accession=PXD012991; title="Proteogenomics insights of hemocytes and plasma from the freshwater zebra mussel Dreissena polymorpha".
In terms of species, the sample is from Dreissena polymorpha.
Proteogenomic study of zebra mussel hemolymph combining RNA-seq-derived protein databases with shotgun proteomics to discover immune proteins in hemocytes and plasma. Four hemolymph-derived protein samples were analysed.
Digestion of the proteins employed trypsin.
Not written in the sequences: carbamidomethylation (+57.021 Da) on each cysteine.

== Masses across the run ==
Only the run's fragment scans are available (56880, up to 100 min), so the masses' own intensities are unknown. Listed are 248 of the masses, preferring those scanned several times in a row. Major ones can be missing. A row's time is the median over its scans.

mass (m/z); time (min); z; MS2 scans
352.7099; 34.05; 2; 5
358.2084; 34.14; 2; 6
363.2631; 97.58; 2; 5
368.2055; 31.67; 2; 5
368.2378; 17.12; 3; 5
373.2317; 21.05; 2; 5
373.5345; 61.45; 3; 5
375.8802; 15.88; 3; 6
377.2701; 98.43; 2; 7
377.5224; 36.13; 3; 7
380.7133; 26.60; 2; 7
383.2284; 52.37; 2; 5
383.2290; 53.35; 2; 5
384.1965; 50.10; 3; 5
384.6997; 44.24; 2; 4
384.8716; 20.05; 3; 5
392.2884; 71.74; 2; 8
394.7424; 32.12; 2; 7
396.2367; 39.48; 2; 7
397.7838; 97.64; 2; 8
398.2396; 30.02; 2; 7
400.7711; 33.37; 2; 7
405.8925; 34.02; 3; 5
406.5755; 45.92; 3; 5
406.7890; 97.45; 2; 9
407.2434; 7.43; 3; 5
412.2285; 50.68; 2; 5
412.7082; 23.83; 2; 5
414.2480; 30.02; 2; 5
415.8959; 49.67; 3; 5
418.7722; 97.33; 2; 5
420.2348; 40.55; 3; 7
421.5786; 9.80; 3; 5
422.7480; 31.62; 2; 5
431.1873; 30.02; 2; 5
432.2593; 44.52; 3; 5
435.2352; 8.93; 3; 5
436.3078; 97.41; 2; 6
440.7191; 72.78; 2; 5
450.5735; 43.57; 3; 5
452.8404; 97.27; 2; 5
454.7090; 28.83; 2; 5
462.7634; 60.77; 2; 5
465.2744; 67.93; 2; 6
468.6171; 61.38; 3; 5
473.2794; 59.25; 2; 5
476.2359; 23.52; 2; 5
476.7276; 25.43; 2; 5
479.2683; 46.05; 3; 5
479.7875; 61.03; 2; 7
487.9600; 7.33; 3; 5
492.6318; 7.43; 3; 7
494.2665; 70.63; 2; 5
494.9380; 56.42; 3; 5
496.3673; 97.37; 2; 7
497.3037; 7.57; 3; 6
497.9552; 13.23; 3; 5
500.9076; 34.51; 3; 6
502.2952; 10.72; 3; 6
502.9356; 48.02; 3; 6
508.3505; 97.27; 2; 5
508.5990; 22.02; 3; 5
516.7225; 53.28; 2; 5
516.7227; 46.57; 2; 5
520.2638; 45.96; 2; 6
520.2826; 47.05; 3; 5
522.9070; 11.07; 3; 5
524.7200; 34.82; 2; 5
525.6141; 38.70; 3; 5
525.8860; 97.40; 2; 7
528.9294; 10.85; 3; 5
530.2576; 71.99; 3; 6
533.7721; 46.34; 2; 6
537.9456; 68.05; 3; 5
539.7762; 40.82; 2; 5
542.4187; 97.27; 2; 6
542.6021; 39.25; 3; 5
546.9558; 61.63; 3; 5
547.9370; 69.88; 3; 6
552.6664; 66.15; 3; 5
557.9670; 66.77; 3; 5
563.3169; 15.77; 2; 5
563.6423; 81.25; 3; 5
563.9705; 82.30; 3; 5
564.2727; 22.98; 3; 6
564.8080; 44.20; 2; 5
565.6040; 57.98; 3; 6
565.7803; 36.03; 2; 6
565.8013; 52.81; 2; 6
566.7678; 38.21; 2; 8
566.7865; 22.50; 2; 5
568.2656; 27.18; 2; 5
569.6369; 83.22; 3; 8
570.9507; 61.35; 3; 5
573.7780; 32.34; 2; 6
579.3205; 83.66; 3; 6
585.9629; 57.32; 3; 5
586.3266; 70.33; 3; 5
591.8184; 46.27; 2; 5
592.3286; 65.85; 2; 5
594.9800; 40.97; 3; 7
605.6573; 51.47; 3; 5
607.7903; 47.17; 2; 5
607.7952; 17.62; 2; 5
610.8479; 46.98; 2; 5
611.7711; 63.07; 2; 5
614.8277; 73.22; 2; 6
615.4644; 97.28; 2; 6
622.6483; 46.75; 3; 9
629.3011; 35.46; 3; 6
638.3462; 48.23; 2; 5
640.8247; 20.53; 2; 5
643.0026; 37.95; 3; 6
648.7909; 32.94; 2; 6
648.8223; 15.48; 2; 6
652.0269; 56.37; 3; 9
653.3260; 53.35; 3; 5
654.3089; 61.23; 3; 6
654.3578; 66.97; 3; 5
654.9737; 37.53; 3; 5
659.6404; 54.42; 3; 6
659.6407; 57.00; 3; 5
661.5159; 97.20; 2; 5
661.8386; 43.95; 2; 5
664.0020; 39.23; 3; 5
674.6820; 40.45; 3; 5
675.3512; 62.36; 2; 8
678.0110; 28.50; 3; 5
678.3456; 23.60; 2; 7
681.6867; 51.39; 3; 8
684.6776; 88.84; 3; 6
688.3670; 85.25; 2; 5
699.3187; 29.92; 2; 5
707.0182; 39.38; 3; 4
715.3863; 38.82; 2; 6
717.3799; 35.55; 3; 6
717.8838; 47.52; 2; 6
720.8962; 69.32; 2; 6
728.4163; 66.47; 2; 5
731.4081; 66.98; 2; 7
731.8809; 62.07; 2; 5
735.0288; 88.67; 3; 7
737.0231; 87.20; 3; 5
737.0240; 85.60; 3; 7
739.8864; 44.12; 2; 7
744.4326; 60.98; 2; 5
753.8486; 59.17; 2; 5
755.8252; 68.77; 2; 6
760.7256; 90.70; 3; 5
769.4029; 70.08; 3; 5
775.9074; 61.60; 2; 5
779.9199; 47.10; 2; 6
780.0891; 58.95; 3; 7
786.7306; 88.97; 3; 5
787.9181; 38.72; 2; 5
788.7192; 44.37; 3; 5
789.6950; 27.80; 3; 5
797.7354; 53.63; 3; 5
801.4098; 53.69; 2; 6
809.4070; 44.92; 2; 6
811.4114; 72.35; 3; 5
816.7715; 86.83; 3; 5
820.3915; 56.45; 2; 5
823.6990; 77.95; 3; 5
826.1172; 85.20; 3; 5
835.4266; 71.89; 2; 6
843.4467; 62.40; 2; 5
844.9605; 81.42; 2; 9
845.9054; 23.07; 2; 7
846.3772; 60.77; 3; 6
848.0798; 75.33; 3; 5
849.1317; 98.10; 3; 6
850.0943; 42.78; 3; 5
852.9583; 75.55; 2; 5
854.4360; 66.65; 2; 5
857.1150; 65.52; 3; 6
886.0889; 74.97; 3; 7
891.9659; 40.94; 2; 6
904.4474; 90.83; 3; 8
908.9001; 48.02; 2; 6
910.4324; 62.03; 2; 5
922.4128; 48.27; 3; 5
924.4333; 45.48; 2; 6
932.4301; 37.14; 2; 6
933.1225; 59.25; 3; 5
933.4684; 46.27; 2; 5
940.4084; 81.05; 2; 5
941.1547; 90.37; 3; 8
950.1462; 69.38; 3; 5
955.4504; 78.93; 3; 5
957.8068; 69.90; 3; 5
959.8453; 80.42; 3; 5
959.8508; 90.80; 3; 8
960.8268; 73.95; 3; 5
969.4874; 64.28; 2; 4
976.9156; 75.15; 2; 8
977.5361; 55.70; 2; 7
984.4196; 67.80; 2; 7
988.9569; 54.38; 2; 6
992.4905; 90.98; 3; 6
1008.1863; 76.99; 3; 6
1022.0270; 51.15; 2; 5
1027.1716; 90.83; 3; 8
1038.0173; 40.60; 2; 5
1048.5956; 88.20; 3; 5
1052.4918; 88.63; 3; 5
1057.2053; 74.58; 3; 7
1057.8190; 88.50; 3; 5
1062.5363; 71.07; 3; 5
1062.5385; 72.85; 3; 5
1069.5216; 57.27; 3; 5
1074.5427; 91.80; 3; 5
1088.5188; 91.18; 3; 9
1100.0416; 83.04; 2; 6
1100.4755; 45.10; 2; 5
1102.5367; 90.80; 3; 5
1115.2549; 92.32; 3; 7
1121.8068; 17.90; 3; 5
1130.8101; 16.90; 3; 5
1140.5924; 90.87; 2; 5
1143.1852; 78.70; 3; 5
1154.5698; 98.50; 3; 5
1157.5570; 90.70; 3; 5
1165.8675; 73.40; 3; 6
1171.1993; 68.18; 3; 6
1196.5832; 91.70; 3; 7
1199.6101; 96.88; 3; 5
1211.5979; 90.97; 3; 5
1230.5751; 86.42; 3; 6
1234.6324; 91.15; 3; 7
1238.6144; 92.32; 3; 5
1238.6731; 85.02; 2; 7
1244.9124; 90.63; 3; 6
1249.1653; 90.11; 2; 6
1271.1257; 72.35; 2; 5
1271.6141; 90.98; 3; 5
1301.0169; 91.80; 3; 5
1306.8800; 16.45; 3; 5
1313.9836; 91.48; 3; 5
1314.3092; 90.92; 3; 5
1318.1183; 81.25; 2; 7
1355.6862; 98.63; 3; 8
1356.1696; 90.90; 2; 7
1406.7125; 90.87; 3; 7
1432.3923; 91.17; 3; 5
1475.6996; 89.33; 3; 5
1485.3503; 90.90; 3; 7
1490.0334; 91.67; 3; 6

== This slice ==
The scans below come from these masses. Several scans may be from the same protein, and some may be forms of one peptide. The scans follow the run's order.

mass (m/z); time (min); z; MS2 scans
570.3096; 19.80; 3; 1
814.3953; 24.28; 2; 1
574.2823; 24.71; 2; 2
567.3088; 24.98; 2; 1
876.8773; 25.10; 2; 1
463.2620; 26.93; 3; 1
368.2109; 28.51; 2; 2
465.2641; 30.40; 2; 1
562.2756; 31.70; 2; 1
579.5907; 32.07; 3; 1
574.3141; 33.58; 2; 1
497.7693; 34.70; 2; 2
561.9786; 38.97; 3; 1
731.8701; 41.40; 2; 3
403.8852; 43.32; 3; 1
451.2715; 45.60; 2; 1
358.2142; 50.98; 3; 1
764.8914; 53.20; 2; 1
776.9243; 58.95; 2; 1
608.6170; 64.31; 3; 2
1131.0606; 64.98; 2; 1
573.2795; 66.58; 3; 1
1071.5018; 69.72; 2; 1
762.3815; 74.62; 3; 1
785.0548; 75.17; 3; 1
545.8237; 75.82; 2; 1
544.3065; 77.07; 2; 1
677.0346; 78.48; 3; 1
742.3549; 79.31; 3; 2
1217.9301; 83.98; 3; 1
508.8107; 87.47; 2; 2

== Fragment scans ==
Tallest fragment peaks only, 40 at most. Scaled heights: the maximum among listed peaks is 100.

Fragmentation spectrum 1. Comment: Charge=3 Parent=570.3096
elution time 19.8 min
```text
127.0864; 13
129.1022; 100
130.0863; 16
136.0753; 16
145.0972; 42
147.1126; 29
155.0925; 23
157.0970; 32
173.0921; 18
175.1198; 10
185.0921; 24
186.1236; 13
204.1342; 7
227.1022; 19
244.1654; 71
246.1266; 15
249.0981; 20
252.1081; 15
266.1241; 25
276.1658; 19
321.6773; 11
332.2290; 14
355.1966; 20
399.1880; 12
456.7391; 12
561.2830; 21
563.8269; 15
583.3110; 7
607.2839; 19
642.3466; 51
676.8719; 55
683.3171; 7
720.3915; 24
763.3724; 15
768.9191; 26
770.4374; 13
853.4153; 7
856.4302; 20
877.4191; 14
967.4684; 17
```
Interpretation: ATPSPEKEVKPATEPK
Conf.: confident, 99%
Assignments: 129.1022 y1-H2O, 130.0863 y1-NH3, 145.0972 a2, 147.1126 y1, 157.0970 int(PS-CO), 173.0921 b2, 185.0921 int(PS), 227.1022 int(PE), 244.1654 y2, 321.6773 y6^2, 355.1966 y3-H2O, 399.1880 int(PATE), 563.8269 y10^2, 583.3110 int(PEKEV), 642.3466 y6, 676.8719 y12^2, 720.3915 y13^2, 768.9191 y14^2, 770.4374 y7

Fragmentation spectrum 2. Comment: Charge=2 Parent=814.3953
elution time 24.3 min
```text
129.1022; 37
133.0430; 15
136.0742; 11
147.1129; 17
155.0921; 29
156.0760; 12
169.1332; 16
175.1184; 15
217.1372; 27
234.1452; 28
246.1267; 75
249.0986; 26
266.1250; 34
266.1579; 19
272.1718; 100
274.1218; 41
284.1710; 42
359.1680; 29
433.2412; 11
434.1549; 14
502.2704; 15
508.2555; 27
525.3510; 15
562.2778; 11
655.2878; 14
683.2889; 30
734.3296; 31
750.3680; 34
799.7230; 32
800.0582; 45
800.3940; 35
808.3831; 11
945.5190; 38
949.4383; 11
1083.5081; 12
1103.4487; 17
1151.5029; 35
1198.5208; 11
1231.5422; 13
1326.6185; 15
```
Interpretation: LMEDGHYAADKIHK
Conf.: fairly confident, 90%
Assignments: 129.1022 y1-H2O, 136.0742 Y immonium, 147.1129 y1, 217.1372 a2, 284.1710 y2, 525.3510 y4, 655.2878 a6, 683.2889 b6, 945.5190 y8, 1103.4487 b10, 1231.5422 b11, 1326.6185 b12-H2O

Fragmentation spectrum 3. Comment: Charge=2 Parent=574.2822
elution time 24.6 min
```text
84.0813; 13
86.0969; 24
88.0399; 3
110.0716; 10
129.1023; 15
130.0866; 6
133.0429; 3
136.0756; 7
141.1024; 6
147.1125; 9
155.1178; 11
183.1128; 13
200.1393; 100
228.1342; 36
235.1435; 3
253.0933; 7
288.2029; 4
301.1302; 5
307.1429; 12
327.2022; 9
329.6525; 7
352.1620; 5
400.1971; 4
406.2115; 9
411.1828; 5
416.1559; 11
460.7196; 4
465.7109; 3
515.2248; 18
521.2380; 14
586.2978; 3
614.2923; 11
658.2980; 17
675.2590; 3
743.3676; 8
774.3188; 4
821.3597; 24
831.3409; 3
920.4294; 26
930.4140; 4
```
Interpretation: NIVYHDVCK
Conf.: confident, 99%
Assignments: 84.0813 K-NH3 immonium, 86.0969 L/I immonium, 88.0399 D immonium, 110.0716 H immonium, 129.1023 y1-H2O, 130.0866 y1-NH3, 133.0429 C(cam) immonium, 136.0756 Y immonium, 147.1125 y1, 200.1393 a2, 228.1342 b2, 253.0933 int(HD), 301.1302 int(YH), 307.1429 y2, 327.2022 b3, 329.6525 y5^2, 352.1620 int(HDV), 400.1971 int(VYH), 406.2115 y3, 411.1828 y6^2, 416.1559 int(YHD), 460.7196 y7^2, 515.2248 int(VYHD), 521.2380 y4, 658.2980 y5, 821.3597 y6, 920.4294 y7

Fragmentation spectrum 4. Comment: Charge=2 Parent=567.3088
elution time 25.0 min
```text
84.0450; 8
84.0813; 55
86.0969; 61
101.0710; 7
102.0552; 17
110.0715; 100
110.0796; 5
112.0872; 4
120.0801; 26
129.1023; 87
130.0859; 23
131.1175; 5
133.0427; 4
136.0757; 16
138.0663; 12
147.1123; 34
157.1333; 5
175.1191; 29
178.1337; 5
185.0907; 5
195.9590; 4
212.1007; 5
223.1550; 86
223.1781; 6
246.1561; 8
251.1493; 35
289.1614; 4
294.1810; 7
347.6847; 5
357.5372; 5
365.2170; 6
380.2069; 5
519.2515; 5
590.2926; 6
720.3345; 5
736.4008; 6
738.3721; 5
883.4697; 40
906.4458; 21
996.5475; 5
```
Interpretation: HIFNKEAFK
Conf.: confident, 99%
Assignments: 84.0450 E-H2O immonium, 84.0813 K-NH3 immonium, 86.0969 L/I immonium, 102.0552 E immonium, 110.0715 H immonium, 120.0801 F immonium, 129.1023 y1-H2O, 130.0859 y1-NH3, 147.1123 y1, 223.1550 a2, 251.1493 b2, 294.1810 y2, 365.2170 y3, 380.2069 b3-H2O, 519.2515 int(FNKE), 736.4008 y6, 883.4697 y7, 996.5475 y8

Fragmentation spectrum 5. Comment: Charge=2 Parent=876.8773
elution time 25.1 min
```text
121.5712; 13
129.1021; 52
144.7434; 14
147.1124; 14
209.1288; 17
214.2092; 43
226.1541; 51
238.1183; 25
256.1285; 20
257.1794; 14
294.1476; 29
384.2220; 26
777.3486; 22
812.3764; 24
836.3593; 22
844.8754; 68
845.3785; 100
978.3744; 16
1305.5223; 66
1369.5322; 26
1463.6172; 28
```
Interpretation: KPSAPTECGQGCWM(ox)K
Conf.: fairly confident, 90%
Assignments: 129.1021 y1-H2O, 147.1124 y1, 209.1288 b2-NH3, 226.1541 b2, 238.1183 int(PSA-H2O), 256.1285 int(PSA), 294.1476 y2, 384.2220 b4, 844.8754 parent-CH4SO^2, 845.3785 parent-CH4SO^2 13C, 1369.5322 y11

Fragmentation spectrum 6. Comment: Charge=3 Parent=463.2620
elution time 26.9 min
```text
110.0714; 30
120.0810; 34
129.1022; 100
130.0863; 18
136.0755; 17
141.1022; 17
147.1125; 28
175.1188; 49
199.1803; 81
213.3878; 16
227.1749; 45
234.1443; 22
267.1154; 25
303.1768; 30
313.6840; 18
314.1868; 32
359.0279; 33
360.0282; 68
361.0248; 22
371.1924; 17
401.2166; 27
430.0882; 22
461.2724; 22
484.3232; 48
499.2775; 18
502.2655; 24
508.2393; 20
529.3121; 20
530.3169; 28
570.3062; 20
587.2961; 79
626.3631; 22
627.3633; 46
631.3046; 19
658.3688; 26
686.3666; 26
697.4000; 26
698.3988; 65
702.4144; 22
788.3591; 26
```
Interpretation: RMLEGVAAVKEGK
Conf.: fairly confident, 90%
Assignments: 129.1022 y1-H2O, 130.0863 y1-NH3, 147.1125 y1, 461.2724 y4, 587.2961 b5, 658.3688 a6, 686.3666 b6, 702.4144 y7

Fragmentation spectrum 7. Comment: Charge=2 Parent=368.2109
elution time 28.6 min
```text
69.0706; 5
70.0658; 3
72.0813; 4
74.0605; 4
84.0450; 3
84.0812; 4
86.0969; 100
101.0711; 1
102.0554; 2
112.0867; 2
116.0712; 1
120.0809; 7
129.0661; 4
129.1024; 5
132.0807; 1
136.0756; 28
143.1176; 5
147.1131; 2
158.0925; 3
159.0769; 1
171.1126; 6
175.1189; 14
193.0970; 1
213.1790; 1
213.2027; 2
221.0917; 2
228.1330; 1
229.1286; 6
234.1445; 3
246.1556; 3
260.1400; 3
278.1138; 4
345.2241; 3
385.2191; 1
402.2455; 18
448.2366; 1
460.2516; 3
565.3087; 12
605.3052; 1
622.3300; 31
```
Interpretation: IGYGVAR
Conf.: confident, 99%
Assignments: 72.0813 V immonium, 86.0969 L/I immonium, 112.0867 R-NH3 immonium, 136.0756 Y immonium, 143.1176 a2, 158.0925 y1-NH3, 171.1126 b2, 175.1189 y1, 193.0970 int(GY-CO), 221.0917 int(GY), 228.1330 int(GVA), 229.1286 y2-NH3, 246.1556 y2, 278.1138 int(GYG), 345.2241 y3, 385.2191 y4-NH3, 402.2455 y4, 565.3087 y5, 605.3052 y6-NH3, 622.3300 y6

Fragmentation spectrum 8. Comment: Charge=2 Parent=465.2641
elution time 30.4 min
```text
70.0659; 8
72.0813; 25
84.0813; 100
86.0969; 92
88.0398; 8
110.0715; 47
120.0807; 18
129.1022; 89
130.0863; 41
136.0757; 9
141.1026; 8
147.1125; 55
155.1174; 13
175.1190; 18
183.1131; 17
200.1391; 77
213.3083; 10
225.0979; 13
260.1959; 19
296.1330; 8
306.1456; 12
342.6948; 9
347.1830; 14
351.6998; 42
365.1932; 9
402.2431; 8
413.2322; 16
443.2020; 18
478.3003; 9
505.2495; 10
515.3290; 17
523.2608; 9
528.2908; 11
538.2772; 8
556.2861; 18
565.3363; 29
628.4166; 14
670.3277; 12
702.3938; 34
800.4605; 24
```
Interpretation: NIHSAFLK
Conf.: confident, 99%
Assignments: 84.0813 K-NH3 immonium, 86.0969 L/I immonium, 110.0715 H immonium, 120.0807 F immonium, 129.1022 y1-H2O, 130.0863 y1-NH3, 147.1125 y1, 200.1391 a2, 225.0979 int(HS), 260.1959 y2, 296.1330 int(HSA), 306.1456 int(SAF), 342.6948 y6-H2O^2, 347.1830 b3-H2O, 351.6998 y6^2, 365.1932 b3, 443.2020 int(HSAF), 478.3003 y4, 505.2495 b5-H2O, 523.2608 b5, 565.3363 y5, 670.3277 b6, 702.3938 y6

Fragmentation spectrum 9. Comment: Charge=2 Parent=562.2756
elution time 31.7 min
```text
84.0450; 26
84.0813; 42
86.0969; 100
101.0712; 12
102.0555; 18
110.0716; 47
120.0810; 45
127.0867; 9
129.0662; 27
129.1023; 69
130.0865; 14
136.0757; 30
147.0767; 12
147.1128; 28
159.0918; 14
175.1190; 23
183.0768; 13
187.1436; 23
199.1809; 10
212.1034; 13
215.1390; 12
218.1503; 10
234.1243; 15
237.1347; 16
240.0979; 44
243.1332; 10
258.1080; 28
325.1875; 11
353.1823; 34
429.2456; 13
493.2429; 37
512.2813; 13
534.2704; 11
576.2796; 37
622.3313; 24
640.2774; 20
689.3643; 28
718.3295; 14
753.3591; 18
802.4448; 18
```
Interpretation: EQLLM(ox)GAM(ox)AK
Conf.: confident, 99%
Assignments: 84.0450 E-H2O immonium, 84.0813 K-NH3 immonium, 86.0969 L/I immonium, 101.0712 Q immonium, 102.0555 a1, 129.1023 y1-H2O, 130.0865 y1-NH3, 147.1128 y1, 218.1503 y2, 240.0979 b2-H2O, 258.1080 b2, 353.1823 b3-H2O, 429.2456 y5-CH4SO, 493.2429 y5, 576.2796 y6-CH4SO, 640.2774 y6, 689.3643 y7-CH4SO, 753.3591 y7, 802.4448 y8-CH4SO

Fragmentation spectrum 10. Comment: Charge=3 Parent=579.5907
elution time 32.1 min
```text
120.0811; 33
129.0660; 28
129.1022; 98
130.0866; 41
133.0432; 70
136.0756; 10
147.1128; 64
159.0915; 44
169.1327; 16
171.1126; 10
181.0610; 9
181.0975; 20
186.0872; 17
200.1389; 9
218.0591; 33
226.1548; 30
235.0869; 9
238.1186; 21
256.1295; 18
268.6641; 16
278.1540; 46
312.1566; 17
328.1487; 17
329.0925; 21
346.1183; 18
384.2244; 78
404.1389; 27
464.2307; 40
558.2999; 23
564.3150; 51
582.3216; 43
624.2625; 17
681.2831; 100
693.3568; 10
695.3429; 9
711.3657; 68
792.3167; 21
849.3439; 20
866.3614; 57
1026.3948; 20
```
Compared with scan 5, this peptide measures about 15.99 Da lighter. The peaks in common include that scan's b2, b4 and y1. Shifted by that mass: scan 5's y2 to 278.1540.
Interpretation: KPSAPTECGQGCWMK
Conf.: confident, 99%
Assignments: 129.1022 y1-H2O, 130.0866 y1-NH3, 133.0432 C(cam) immonium, 147.1128 y1, 159.0915 W immonium, 186.0872 int(GQ), 218.0591 int(CG), 226.1548 b2, 238.1186 int(PSA-H2O), 256.1295 int(PSA), 278.1540 y2, 328.1487 int(PTE), 346.1183 int(CGQ), 384.2244 b4, 404.1389 int(GCW), 464.2307 y3, 564.3150 b6-H2O, 582.3216 b6, 624.2625 y4, 681.2831 y5, 693.3568 b7-H2O, 711.3657 b7, 792.3167 y6-NH3, 849.3439 y7-NH3, 866.3614 y7, 1026.3948 y8

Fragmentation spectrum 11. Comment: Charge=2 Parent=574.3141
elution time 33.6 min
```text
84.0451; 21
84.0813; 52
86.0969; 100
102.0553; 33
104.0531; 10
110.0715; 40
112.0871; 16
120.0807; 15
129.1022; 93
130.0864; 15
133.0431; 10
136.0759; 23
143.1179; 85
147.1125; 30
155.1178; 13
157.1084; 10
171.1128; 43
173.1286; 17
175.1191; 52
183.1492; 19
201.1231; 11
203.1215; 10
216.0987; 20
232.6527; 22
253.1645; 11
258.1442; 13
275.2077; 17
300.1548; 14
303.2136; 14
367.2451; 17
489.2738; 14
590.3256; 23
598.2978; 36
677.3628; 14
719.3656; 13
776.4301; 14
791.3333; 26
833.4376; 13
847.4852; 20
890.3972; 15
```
Interpretation: GLEAVECIKK isolated at M+1
Conf.: confident, 99%
Assignments: 84.0451 E-H2O immonium, 84.0813 K-NH3 immonium, 86.0969 L/I immonium, 102.0553 E immonium, 129.1022 y1-H2O, 130.0864 y1-NH3, 133.0431 C(cam) immonium, 143.1179 a2, 147.1125 y1, 171.1128 b2, 275.2077 y2, 300.1548 b3, 677.3628 y5, 776.4301 y6

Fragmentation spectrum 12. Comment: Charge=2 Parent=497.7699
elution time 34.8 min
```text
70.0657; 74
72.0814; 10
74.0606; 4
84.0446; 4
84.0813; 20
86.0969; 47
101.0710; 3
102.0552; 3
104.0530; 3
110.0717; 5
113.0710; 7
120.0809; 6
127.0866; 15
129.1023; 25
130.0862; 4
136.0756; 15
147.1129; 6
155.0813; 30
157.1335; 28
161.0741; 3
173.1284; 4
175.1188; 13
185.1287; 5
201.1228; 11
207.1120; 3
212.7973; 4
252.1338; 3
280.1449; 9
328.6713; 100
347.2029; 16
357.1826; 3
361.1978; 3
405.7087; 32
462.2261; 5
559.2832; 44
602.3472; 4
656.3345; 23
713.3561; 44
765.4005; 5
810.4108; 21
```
Interpretation: ALPGPPDATR
Conf.: confident, 99%
Assignments: 70.0657 P immonium, 74.0606 T immonium, 86.0969 L/I immonium, 127.0866 int(PG-CO), 155.0813 int(PG), 157.1335 a2, 175.1188 y1, 185.1287 b2, 252.1338 int(PGP), 280.1449 y5^2, 328.6713 y6^2, 347.2029 y3, 357.1826 y7^2, 405.7087 y8^2, 462.2261 y4, 559.2832 y5, 656.3345 y6, 713.3561 y7, 810.4108 y8

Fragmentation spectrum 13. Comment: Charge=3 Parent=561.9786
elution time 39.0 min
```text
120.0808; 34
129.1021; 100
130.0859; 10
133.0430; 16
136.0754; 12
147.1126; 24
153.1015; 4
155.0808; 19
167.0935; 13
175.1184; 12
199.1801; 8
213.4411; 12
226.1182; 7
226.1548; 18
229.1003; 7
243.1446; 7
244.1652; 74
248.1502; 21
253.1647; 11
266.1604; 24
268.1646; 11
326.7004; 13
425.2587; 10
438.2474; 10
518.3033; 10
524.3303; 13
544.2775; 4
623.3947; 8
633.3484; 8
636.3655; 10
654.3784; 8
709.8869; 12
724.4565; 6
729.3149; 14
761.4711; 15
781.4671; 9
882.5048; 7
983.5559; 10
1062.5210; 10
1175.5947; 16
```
Interpretation: KNPMVETTGTVVHLR isolated at M+2
Conf.: fairly confident, 90%
Assignments: 175.1184 y1, 226.1182 b2-NH3, 243.1446 b2, 425.2587 y3, 524.3303 y4, 623.3947 y5, 724.4565 y6, 781.4671 y7, 882.5048 y8, 983.5559 y9

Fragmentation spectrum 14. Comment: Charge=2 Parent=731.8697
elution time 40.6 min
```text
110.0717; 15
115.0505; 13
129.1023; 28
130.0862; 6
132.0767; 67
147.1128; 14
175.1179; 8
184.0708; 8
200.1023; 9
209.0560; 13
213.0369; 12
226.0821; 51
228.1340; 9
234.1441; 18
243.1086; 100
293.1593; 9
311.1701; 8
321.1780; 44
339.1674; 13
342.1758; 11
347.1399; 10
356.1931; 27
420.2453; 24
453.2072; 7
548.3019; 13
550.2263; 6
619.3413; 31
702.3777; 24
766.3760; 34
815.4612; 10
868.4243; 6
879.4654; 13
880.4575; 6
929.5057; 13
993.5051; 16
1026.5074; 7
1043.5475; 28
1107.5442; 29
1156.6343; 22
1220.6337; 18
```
Interpretation: NQLNNIM(ox)AQVSSK
Conf.: confident, 99%
Assignments: 129.1023 y1-H2O, 130.0862 y1-NH3, 147.1128 y1, 200.1023 int(AQ), 226.0821 b2-NH3, 228.1340 int(LN), 234.1441 y2, 243.1086 b2, 321.1780 y3, 339.1674 b3-NH3, 342.1758 int(LNN), 347.1399 int(M(ox)AQ), 356.1931 b3, 420.2453 y4, 453.2072 b4-NH3, 548.3019 y5, 619.3413 y6, 702.3777 y7-CH4SO, 766.3760 y7, 815.4612 y8-CH4SO, 879.4654 y8, 929.5057 y9-CH4SO, 993.5051 y9, 1043.5475 y10-CH4SO, 1107.5442 y10, 1156.6343 y11-CH4SO, 1220.6337 y11

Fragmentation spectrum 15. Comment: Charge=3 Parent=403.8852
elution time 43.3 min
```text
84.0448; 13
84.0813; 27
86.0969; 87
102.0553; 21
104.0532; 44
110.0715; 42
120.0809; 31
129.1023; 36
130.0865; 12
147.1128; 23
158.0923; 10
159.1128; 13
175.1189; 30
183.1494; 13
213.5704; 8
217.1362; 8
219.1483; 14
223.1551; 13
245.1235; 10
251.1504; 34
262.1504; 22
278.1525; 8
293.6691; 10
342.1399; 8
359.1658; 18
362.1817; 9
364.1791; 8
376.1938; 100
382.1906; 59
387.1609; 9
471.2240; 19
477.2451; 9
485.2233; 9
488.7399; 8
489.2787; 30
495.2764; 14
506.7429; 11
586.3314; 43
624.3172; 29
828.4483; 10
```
Interpretation: MLHIEPLNSR
Conf.: confident, 99%
Assignments: 84.0448 E-H2O immonium, 86.0969 L/I immonium, 102.0553 E immonium, 104.0532 M immonium, 110.0715 H immonium, 158.0923 y1-NH3, 175.1189 y1, 217.1362 a2, 223.1551 int(LH-CO), 245.1235 y2-NH3, 251.1504 int(LH), 262.1504 y2, 293.6691 y5^2, 359.1658 y3-NH3, 364.1791 b3-H2O, 376.1938 y3, 382.1906 b3, 477.2451 int(HIEP), 489.2787 y4, 495.2764 b4, 586.3314 y5, 624.3172 b5

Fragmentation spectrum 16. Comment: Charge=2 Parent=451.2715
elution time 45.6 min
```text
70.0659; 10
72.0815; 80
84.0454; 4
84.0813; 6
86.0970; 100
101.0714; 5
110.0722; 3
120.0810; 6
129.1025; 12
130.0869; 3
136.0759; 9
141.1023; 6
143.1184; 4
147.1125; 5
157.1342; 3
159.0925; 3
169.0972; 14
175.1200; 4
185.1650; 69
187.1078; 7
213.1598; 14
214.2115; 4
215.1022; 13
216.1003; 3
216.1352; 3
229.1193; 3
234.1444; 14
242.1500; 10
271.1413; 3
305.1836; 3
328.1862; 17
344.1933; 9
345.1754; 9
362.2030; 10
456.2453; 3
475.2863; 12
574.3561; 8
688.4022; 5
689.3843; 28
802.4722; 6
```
Interpretation: VLDVLQSK
Conf.: confident, 99%
Assignments: 72.0815 V immonium, 84.0454 Q-NH3 immonium, 84.0813 K-NH3 immonium, 86.0970 L/I immonium, 101.0714 Q immonium, 129.1025 y1-H2O, 130.0869 y1-NH3, 147.1125 y1, 185.1650 a2, 187.1078 int(DV-CO), 213.1598 b2, 215.1022 int(DV), 216.1352 y2-H2O, 229.1193 int(LD), 234.1444 y2, 242.1500 int(LQ), 328.1862 b3, 344.1933 y3-H2O, 345.1754 y3-NH3, 362.2030 y3, 456.2453 int(DVLQ), 475.2863 y4, 574.3561 y5, 689.3843 y6, 802.4722 y7

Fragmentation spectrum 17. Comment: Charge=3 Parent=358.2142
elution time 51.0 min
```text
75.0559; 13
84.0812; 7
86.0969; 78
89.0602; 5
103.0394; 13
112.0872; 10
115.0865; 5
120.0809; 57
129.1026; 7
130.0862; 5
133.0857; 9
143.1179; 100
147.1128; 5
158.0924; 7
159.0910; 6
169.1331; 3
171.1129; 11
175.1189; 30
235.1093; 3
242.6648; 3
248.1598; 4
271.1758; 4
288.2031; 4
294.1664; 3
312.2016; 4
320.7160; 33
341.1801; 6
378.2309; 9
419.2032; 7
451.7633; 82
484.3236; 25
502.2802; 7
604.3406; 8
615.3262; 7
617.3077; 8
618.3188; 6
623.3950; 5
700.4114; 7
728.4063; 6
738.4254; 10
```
Interpretation: GIFDRPVLR
Conf.: confident, 99%
Assignments: 86.0969 L/I immonium, 112.0872 R-NH3 immonium, 120.0809 F immonium, 143.1179 a2, 158.0924 y1-NH3, 171.1129 b2, 175.1189 y1, 242.6648 y4^2, 271.1758 y2-NH3, 288.2031 y2, 312.2016 y5-NH3^2, 320.7160 y5^2, 378.2309 y6^2, 419.2032 int(FDR), 451.7633 y7^2, 484.3236 y4, 623.3950 y5-NH3, 738.4254 y6-NH3

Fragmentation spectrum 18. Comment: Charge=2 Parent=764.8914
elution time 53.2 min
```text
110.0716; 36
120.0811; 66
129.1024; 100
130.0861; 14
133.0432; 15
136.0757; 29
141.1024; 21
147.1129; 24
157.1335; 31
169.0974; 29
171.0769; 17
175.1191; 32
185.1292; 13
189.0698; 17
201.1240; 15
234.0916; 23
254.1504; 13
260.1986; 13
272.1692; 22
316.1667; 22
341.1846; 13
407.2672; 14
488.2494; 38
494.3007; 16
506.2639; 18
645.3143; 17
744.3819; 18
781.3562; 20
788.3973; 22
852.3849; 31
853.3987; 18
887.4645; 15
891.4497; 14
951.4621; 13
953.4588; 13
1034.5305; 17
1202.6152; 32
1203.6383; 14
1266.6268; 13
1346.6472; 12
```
Interpretation: no confident match

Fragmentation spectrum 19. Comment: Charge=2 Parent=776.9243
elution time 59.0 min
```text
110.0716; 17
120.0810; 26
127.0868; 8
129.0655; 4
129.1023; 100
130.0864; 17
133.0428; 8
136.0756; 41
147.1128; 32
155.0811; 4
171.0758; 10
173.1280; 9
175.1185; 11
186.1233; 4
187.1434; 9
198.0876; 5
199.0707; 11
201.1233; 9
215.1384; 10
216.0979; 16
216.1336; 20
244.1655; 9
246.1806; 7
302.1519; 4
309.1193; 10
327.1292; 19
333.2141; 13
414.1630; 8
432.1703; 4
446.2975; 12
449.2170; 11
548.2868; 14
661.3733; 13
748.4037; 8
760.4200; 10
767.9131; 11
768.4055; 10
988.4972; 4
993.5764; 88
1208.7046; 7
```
Interpretation: ESQSKPGFFVLSVK
Conf.: confident, 99%
Assignments: 120.0810 F immonium, 127.0868 int(PG-CO), 129.1023 y1-H2O, 130.0864 y1-NH3, 147.1128 y1, 155.0811 int(PG), 173.1280 int(LS-CO), 198.0876 int(SQ-H2O), 199.0707 b2-H2O, 201.1233 int(LS), 216.0979 int(SQ), 216.1336 int(SK), 246.1806 y2, 302.1519 int(PGF), 327.1292 b3-H2O, 333.2141 y3, 414.1630 b4-H2O, 432.1703 b4, 446.2975 y4, 449.2170 int(PGFF), 548.2868 int(PGFFV), 661.3733 int(PGFFVL), 767.9131 parent-H2O^2, 768.4055 parent-NH3^2, 993.5764 y9, 1208.7046 y11

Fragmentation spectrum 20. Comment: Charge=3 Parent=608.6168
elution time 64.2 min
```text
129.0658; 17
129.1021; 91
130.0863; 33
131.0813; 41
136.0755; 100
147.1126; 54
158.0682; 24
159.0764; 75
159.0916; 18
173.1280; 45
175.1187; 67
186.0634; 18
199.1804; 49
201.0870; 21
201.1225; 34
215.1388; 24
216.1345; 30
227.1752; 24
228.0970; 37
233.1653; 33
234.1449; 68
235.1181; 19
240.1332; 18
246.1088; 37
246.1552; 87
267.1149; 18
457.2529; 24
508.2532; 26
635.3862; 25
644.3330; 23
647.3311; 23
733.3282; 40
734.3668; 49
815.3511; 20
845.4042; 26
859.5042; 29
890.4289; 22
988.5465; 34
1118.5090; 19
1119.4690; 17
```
Interpretation: no peptide assigned

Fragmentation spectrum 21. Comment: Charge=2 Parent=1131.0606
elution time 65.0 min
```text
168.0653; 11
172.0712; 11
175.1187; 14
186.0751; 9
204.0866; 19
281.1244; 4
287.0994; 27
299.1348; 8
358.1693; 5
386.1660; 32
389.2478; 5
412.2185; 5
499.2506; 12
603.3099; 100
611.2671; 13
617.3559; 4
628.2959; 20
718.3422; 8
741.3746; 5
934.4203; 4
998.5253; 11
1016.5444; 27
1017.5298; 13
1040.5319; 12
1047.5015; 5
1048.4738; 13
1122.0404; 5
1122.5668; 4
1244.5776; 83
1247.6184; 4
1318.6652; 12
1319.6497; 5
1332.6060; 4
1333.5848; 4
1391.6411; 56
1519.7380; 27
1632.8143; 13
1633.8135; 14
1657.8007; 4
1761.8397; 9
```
Interpretation: NGDVIELKFPVNSEDPTTER isolated at M+1
Conf.: confident, 99%
Assignments: 172.0712 b2, 175.1187 y1, 287.0994 b3, 358.1693 a4, 386.1660 b4, 499.2506 b5, 603.3099 y5, 611.2671 b6-NH3, 628.2959 b6, 718.3422 y6, 741.3746 b7, 934.4203 y8, 998.5253 b9-H2O, 1016.5444 b9, 1048.4738 y9, 1122.0404 parent-NH3^2, 1244.5776 y11, 1391.6411 y12, 1519.7380 y13, 1632.8143 y14, 1633.8135 y14 13C, 1657.8007 b15, 1761.8397 y15

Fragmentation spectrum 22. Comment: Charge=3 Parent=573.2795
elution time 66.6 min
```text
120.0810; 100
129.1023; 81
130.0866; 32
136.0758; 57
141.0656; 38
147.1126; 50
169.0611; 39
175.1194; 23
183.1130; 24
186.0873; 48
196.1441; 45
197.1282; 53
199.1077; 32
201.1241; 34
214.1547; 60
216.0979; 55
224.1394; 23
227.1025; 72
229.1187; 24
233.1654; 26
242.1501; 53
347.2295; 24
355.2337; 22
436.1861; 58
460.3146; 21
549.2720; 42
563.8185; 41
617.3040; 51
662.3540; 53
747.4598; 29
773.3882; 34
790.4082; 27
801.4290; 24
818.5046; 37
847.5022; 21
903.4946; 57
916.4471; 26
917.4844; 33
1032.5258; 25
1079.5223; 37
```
Interpretation: ANNPELYDAIHDAFK
Conf.: confident, 99%
Assignments: 120.0810 F immonium, 129.1023 y1-H2O, 130.0866 y1-NH3, 136.0758 Y immonium, 147.1126 y1, 169.0611 b2-NH3, 183.1130 y3^2, 186.0873 b2, 617.3040 y5, 801.4290 y7, 916.4471 y8, 1079.5223 y9

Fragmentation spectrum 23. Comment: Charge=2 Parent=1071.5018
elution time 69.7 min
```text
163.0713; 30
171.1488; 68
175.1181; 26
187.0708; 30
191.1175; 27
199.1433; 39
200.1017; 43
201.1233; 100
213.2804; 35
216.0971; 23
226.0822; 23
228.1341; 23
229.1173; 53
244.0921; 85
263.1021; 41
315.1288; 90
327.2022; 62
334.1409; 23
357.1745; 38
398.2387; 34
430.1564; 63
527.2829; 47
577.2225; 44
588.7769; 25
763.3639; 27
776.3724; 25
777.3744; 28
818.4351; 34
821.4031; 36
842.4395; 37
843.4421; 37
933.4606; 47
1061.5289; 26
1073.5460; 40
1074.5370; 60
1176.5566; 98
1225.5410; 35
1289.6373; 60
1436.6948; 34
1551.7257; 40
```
Interpretation: VVQAEKYDQDLFDAQDLSG isolated at M+1
Conf.: leaning, 80%
Close rivals: VVQAEKYDQDLFDAQ(deam)DLSG (doubtful, 20%)
Assignments, assuming the first: 163.0713 y2, 171.1488 a2, 199.1433 b2, 315.1288 int(DAQ), 327.2022 b3, 334.1409 int(FDA), 357.1745 int(QDL), 398.2387 b4, 430.1564 int(DAQD), 527.2829 b5, 588.7769 b10^2, 776.3724 b13^2, 818.4351 b7, 933.4606 b8, 1061.5289 b9, 1176.5566 b10, 1289.6373 b11, 1436.6948 b12, 1551.7257 b13

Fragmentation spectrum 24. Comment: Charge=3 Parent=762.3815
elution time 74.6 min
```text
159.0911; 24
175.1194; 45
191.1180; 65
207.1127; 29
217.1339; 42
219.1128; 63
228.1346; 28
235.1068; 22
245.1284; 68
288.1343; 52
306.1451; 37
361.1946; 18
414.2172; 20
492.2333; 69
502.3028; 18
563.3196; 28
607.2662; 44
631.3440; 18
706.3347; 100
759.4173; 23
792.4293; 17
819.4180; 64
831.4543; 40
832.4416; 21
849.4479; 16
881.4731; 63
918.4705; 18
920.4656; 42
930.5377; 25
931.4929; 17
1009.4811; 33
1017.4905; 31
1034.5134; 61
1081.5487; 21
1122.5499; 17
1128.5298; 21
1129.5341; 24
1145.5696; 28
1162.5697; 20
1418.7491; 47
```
Interpretation: KSYLATQGCLQNTIVDMWR isolated at M+1
Conf.: confident, 99%
Assignments: 159.0911 W immonium, 175.1194 y1, 361.1946 y2, 563.3196 b5, 607.2662 y4, 706.3347 y5, 792.4293 b7, 819.4180 y6, 849.4479 b8, 920.4656 y7, 1009.4811 b9, 1017.4905 y8-NH3, 1034.5134 y8, 1162.5697 y9

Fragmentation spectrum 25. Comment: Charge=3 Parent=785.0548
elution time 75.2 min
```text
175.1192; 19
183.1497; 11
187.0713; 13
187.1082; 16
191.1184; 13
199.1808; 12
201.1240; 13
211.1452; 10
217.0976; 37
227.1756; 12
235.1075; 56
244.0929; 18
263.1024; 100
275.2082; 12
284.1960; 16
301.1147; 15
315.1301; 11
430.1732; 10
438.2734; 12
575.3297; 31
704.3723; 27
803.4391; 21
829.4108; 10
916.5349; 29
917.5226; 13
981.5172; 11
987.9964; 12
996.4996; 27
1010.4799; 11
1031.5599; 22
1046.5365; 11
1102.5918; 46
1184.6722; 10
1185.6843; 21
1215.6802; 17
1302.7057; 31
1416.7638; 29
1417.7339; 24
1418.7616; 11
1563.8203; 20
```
Interpretation: FDVGGGEQFNSLADLVEHYKK
Conf.: confident, 99%
Assignments: 187.0713 int(GE), 201.1240 int(SL), 235.1075 a2, 244.0929 int(GGE), 263.1024 b2, 275.2082 y2, 301.1147 int(GGGE), 315.1301 int(GEQ), 430.1732 int(EHY), 438.2734 y3, 575.3297 y4, 704.3723 y5, 803.4391 y6, 916.5349 y7, 987.9964 y18-NH3^2, 996.4996 y18^2, 1031.5599 y8, 1102.5918 y9, 1215.6802 y10, 1302.7057 y11, 1416.7638 y12, 1563.8203 y13

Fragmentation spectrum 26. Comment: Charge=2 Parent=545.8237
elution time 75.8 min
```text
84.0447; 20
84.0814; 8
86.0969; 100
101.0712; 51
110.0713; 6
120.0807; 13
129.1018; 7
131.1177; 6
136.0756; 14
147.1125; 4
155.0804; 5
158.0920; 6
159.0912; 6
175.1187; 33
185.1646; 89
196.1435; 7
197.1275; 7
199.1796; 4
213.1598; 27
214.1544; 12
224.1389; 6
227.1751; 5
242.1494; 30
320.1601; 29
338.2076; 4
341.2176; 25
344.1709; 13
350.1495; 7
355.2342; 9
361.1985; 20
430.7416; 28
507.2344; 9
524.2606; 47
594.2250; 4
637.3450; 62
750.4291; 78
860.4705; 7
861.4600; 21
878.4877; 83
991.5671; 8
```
Interpretation: VLQLIYWR
Conf.: confident, 99%
Assignments: 84.0447 Q-NH3 immonium, 86.0969 L/I immonium, 101.0712 Q immonium, 136.0756 Y immonium, 158.0920 y1-NH3, 159.0912 W immonium, 175.1187 y1, 185.1646 a2, 199.1796 int(LI-CO), 213.1598 b2, 214.1544 int(LQ-CO), 227.1751 int(LI), 242.1494 int(LQ), 341.2176 b3, 344.1709 y2-NH3, 350.1495 int(YW), 355.2342 int(LQL), 361.1985 y2, 507.2344 y3-NH3, 524.2606 y3, 637.3450 y4, 750.4291 y5, 861.4600 y6-NH3, 878.4877 y6, 991.5671 y7

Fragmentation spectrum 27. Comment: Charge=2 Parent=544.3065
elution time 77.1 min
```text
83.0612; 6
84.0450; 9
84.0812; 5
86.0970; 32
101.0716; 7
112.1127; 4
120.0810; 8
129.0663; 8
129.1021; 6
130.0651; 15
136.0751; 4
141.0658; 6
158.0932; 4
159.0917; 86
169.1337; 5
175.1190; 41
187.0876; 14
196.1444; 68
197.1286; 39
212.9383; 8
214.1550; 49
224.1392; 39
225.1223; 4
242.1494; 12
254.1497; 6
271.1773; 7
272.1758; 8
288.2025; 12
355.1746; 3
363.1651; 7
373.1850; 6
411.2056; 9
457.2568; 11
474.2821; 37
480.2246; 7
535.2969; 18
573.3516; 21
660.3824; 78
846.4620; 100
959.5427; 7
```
Interpretation: AGLWFIPAGR
Conf.: tentative, 50%
Assignments: 86.0970 L/I immonium, 101.0716 a2, 120.0810 F immonium, 129.0663 b2, 158.0932 y1-NH3, 159.0917 W immonium, 175.1190 y1, 214.1550 a3, 224.1392 b3-H2O, 242.1494 b3, 535.2969 parent-H2O^2, 660.3824 y6, 846.4620 y7, 959.5427 y8

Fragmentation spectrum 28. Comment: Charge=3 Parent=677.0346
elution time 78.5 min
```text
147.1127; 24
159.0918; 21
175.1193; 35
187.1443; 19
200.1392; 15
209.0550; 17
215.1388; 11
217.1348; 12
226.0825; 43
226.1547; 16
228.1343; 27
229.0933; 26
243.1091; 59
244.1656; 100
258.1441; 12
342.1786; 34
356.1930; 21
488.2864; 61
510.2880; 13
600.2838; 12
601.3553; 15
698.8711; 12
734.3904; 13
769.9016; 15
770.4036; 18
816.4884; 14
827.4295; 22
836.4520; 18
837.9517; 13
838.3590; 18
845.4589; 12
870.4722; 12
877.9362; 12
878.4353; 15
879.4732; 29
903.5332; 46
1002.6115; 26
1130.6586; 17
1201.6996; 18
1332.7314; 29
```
Relative to scan 14, the neutral mass is about 566.36 Da heavier. Shared peaks include scan 14's b2, b3 and y1. Moved by the same mass: scan 14's y7 to 1332.7314 (y12 here).
Interpretation: NQLNNIMAQVSSKIPFPK
Conf.: confident, 99%
Assignments: 147.1127 y1, 200.1392 int(LN-CO), 226.0825 b2-NH3, 226.1547 y2-H2O, 228.1343 int(LN), 229.0933 int(NN), 243.1091 b2, 244.1656 y2, 342.1786 int(LNN), 356.1930 b3, 488.2864 y4, 601.3553 y11^2, 816.4884 y7, 903.5332 y8, 1002.6115 y9, 1130.6586 y10, 1201.6996 y11, 1332.7314 y12

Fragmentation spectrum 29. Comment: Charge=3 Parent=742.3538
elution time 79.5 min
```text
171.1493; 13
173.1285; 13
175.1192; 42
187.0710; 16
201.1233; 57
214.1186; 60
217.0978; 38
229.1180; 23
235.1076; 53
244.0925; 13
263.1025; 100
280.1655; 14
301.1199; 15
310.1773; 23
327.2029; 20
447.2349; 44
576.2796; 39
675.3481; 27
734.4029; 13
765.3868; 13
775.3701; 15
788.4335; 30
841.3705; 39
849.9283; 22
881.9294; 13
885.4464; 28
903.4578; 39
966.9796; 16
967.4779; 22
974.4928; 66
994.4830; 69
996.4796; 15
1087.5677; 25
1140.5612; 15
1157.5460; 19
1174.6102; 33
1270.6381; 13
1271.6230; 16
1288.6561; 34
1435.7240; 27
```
Against scan 25, the neutral mass is about 128.10 Da lighter. The peaks in common include that scan's b2. Shifted by that mass: scan 25's y3 to 310.1773 (y2 here), y4 to 447.2349 (y3 here), y5 to 576.2796 (y4 here), y6 to 675.3481 (y5 here), y7 to 788.4335 (y6 here).
Interpretation: FDVGGGEQFNSLADLVEHYK
Conf.: confident, 99%
Assignments: 173.1285 int(SL-CO), 187.0710 int(GE), 201.1233 int(SL), 214.1186 int(VGG), 229.1180 int(DL), 235.1076 a2, 244.0925 int(GGE), 263.1025 b2, 310.1773 y2, 447.2349 y3, 576.2796 y4, 675.3481 y5, 788.4335 y6, 885.4464 y7-H2O, 903.4578 y7, 974.4928 y8, 1087.5677 y9, 1174.6102 y10, 1270.6381 y11-H2O, 1271.6230 y11-NH3, 1288.6561 y11, 1435.7240 y12

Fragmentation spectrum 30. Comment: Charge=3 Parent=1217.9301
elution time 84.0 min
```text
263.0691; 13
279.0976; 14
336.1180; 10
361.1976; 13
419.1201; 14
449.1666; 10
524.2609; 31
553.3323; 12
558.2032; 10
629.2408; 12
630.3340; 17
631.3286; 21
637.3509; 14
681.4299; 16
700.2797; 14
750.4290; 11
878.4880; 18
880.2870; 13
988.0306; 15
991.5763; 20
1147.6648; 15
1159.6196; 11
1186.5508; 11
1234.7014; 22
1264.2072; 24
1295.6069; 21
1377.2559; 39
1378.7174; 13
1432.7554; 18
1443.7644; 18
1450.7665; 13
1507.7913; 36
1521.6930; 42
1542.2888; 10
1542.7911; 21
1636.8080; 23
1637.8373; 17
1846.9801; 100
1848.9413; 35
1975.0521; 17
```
Interpretation: DM(ox)SSMSDQPEPLTLQKPIEGSESGVLQLIYWR isolated at M+1
Conf.: confident, 98%
Assignments: 263.0691 b2, 361.1976 y2, 419.1201 b4-H2O, 524.2609 y3, 553.3323 int(PLTLQ), 637.3509 y4, 681.4299 int(PLTLQK), 750.4290 y5, 878.4880 y6, 880.2870 b8-H2O, 988.0306 y17^2, 991.5763 y7, 1147.6648 y9, 1234.7014 y10, 1264.2072 y22^2, 1377.2559 y24^2, 1432.7554 y12-H2O, 1450.7665 y12, 1507.7913 y13, 1542.2888 y27^2, 1542.7911 y27^2 13C, 1636.8080 y14, 1846.9801 y16, 1975.0521 y17

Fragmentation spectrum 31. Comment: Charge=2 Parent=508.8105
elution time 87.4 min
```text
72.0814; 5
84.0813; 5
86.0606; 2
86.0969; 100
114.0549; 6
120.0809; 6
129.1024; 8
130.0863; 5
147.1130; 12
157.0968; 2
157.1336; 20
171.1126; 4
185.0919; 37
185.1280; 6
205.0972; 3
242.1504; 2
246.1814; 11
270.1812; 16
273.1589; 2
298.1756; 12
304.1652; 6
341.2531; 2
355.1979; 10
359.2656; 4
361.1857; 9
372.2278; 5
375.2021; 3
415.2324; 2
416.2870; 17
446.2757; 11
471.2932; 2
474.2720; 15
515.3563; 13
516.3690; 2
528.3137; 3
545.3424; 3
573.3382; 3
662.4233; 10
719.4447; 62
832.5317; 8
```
Interpretation: (ac)-AALGFVGLVK
Conf.: confident, 99%
Assignments: 72.0814 V immonium, 84.0813 K-NH3 immonium, 86.0606 a1, 86.0969 L/I immonium, 114.0549 b1, 120.0809 F immonium, 129.1024 y1-H2O, 130.0863 y1-NH3, 147.1130 y1, 157.0968 a2, 157.1336 int(AL-CO), 171.1126 int(LG), 185.0919 b2, 185.1280 int(AL), 205.0972 int(GF), 242.1504 int(ALG), 246.1814 y2, 270.1812 a3, 298.1756 b3, 304.1652 int(GFV), 341.2531 y3-H2O, 355.1979 b4, 359.2656 y3, 361.1857 int(GFVG), 416.2870 y4, 515.3563 y5, 662.4233 y6, 719.4447 y7, 832.5317 y8

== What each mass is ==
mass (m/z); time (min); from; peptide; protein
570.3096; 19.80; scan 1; ATPSPEKEVKPATEPK; Uncharacterized protein (A0A9D4NB41)
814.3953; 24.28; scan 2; LMEDGHYAADKIHK; Uncharacterized protein (A0A9D4LEC4)
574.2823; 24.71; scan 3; NIVYHDVCK; Glyoxylate reductase/hydroxypyruvate reductase (A0A9D4IZM8)
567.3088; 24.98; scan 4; HIFNKEAFK; Glyoxylate reductase/hydroxypyruvate reductase (A0A9D4IZM8)
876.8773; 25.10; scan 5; KPSAPTECGQGCWM(ox)K; Reticulon-like protein (A0A9D4L6V8)
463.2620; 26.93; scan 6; RMLEGVAAVKEGK; Glyoxylate reductase/hydroxypyruvate reductase (A0A9D4IZM8)
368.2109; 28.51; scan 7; IGYGVAR; Glyoxylate reductase/hydroxypyruvate reductase (A0A9D4IZM8)
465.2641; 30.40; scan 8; NIHSAFLK; Glyoxylate reductase/hydroxypyruvate reductase (A0A9D4IZM8)
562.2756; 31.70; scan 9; EQLLM(ox)GAM(ox)AK; TCP-1-eta (A0A9D4R5Q7)
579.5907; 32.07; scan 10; KPSAPTECGQGCWMK; Reticulon-like protein (A0A9D4L6V8)
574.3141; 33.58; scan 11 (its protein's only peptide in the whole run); GLEAVECIKK isolated at M+1; TROVE domain-containing protein (A0A9D4FIS4) (rests on one peptide)
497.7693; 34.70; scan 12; ALPGPPDATR; Uncharacterized protein (A0A9D3YAR3)
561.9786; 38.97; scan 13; KNPMVETTGTVVHLR isolated at M+2; protein-tyrosine-phosphatase (A0A9D4IZN8)
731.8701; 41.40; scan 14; NQLNNIM(ox)AQVSSK; Reticulon-like protein (A0A9D4L6V8)
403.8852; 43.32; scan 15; MLHIEPLNSR; Uncharacterized protein (A0A9D3YAR3)
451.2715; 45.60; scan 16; VLDVLQSK; Uncharacterized protein (A0A9D4NB41)
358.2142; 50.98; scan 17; GIFDRPVLR; Uncharacterized protein (A0A9D4NB41)
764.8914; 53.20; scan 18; unlabelled; -
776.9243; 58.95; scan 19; ESQSKPGFFVLSVK; protein-tyrosine-phosphatase (A0A9D4IZN8)
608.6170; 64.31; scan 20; unlabelled; -
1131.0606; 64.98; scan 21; NGDVIELKFPVNSEDPTTER isolated at M+1; protein-tyrosine-phosphatase (A0A9D4IZN8)
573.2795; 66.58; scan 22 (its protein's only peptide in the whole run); ANNPELYDAIHDAFK; TROVE domain-containing protein (A0A9D4FIS4) (rests on one peptide)
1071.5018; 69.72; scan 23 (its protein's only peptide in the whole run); VVQAEKYDQDLFDAQDLSG isolated at M+1 (uncertain); RRM domain-containing protein (A0A9D4EMS3) (rests on one peptide)
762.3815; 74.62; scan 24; KSYLATQGCLQNTIVDMWR isolated at M+1; protein-tyrosine-phosphatase (A0A9D4IZN8)
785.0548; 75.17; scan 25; FDVGGGEQFNSLADLVEHYKK; protein-tyrosine-phosphatase (A0A9D4IZN8)
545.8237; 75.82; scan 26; VLQLIYWR; Reticulon-like protein (A0A9D4L6V8)
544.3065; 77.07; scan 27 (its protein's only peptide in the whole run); AGLWFIPAGR (uncertain); Uncharacterized protein (A0A9D4LL65), if the peptide is right (rests on one peptide)
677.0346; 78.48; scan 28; NQLNNIMAQVSSKIPFPK; Reticulon-like protein (A0A9D4L6V8)
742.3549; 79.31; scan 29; FDVGGGEQFNSLADLVEHYK; protein-tyrosine-phosphatase (A0A9D4IZN8)
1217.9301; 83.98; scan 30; DM(ox)SSMSDQPEPLTLQKPIEGSESGVLQLIYWR isolated at M+1; Reticulon-like protein (A0A9D4L6V8)
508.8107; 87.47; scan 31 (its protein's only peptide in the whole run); (ac)-AALGFVGLVK; RRM domain-containing protein (A0A9D4EMS3) (rests on one peptide)

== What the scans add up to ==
- Scans 1, 16 and 17: 3 peptides of Uncharacterized protein (DPMN_015480, A0A9D4NB41). These scans cover residues 842-866 and 897-904 of its 904 residues.
- Scans 3, 4, 6, 7 and 8: 5 peptides of Glyoxylate reductase/hydroxypyruvate reductase (DPMN_168429, A0A9D4IZM8). These scans cover residues 123-135, 162-168, 177-185, 221-229 and 309-316 of its 325 residues.
- Scans 5, 10, 14, 26, 28 and 30: 5 peptides of Reticulon-like protein (DPMN_095637, A0A9D4L6V8). These scans cover residues 104-118, 124-155 and 314-331 of its 337 residues.
- Scans 11 and 22: 2 peptides of TROVE domain-containing protein (DPMN_153135, A0A9D4FIS4). These scans cover residues 50-59 and 389-403 of its 590 residues.
- Scans 12 and 15: 2 peptides of Uncharacterized protein (DPMN_084430, A0A9D3YAR3). These scans cover residues 51-60 and 120-129 of its 182 residues.
- Scans 13, 19, 21, 24, 25 and 29: 6 peptides of protein-tyrosine-phosphatase (DPMN_168460, A0A9D4IZN8). These scans cover residues 46-65, 93-106, 125-159 and 271-289 of its 649 residues.
- Scans 23 and 31: 2 peptides of RRM domain-containing protein (DPMN_160408, A0A9D4EMS3). These scans cover residues 2-11 and 568-586 of its 586 residues.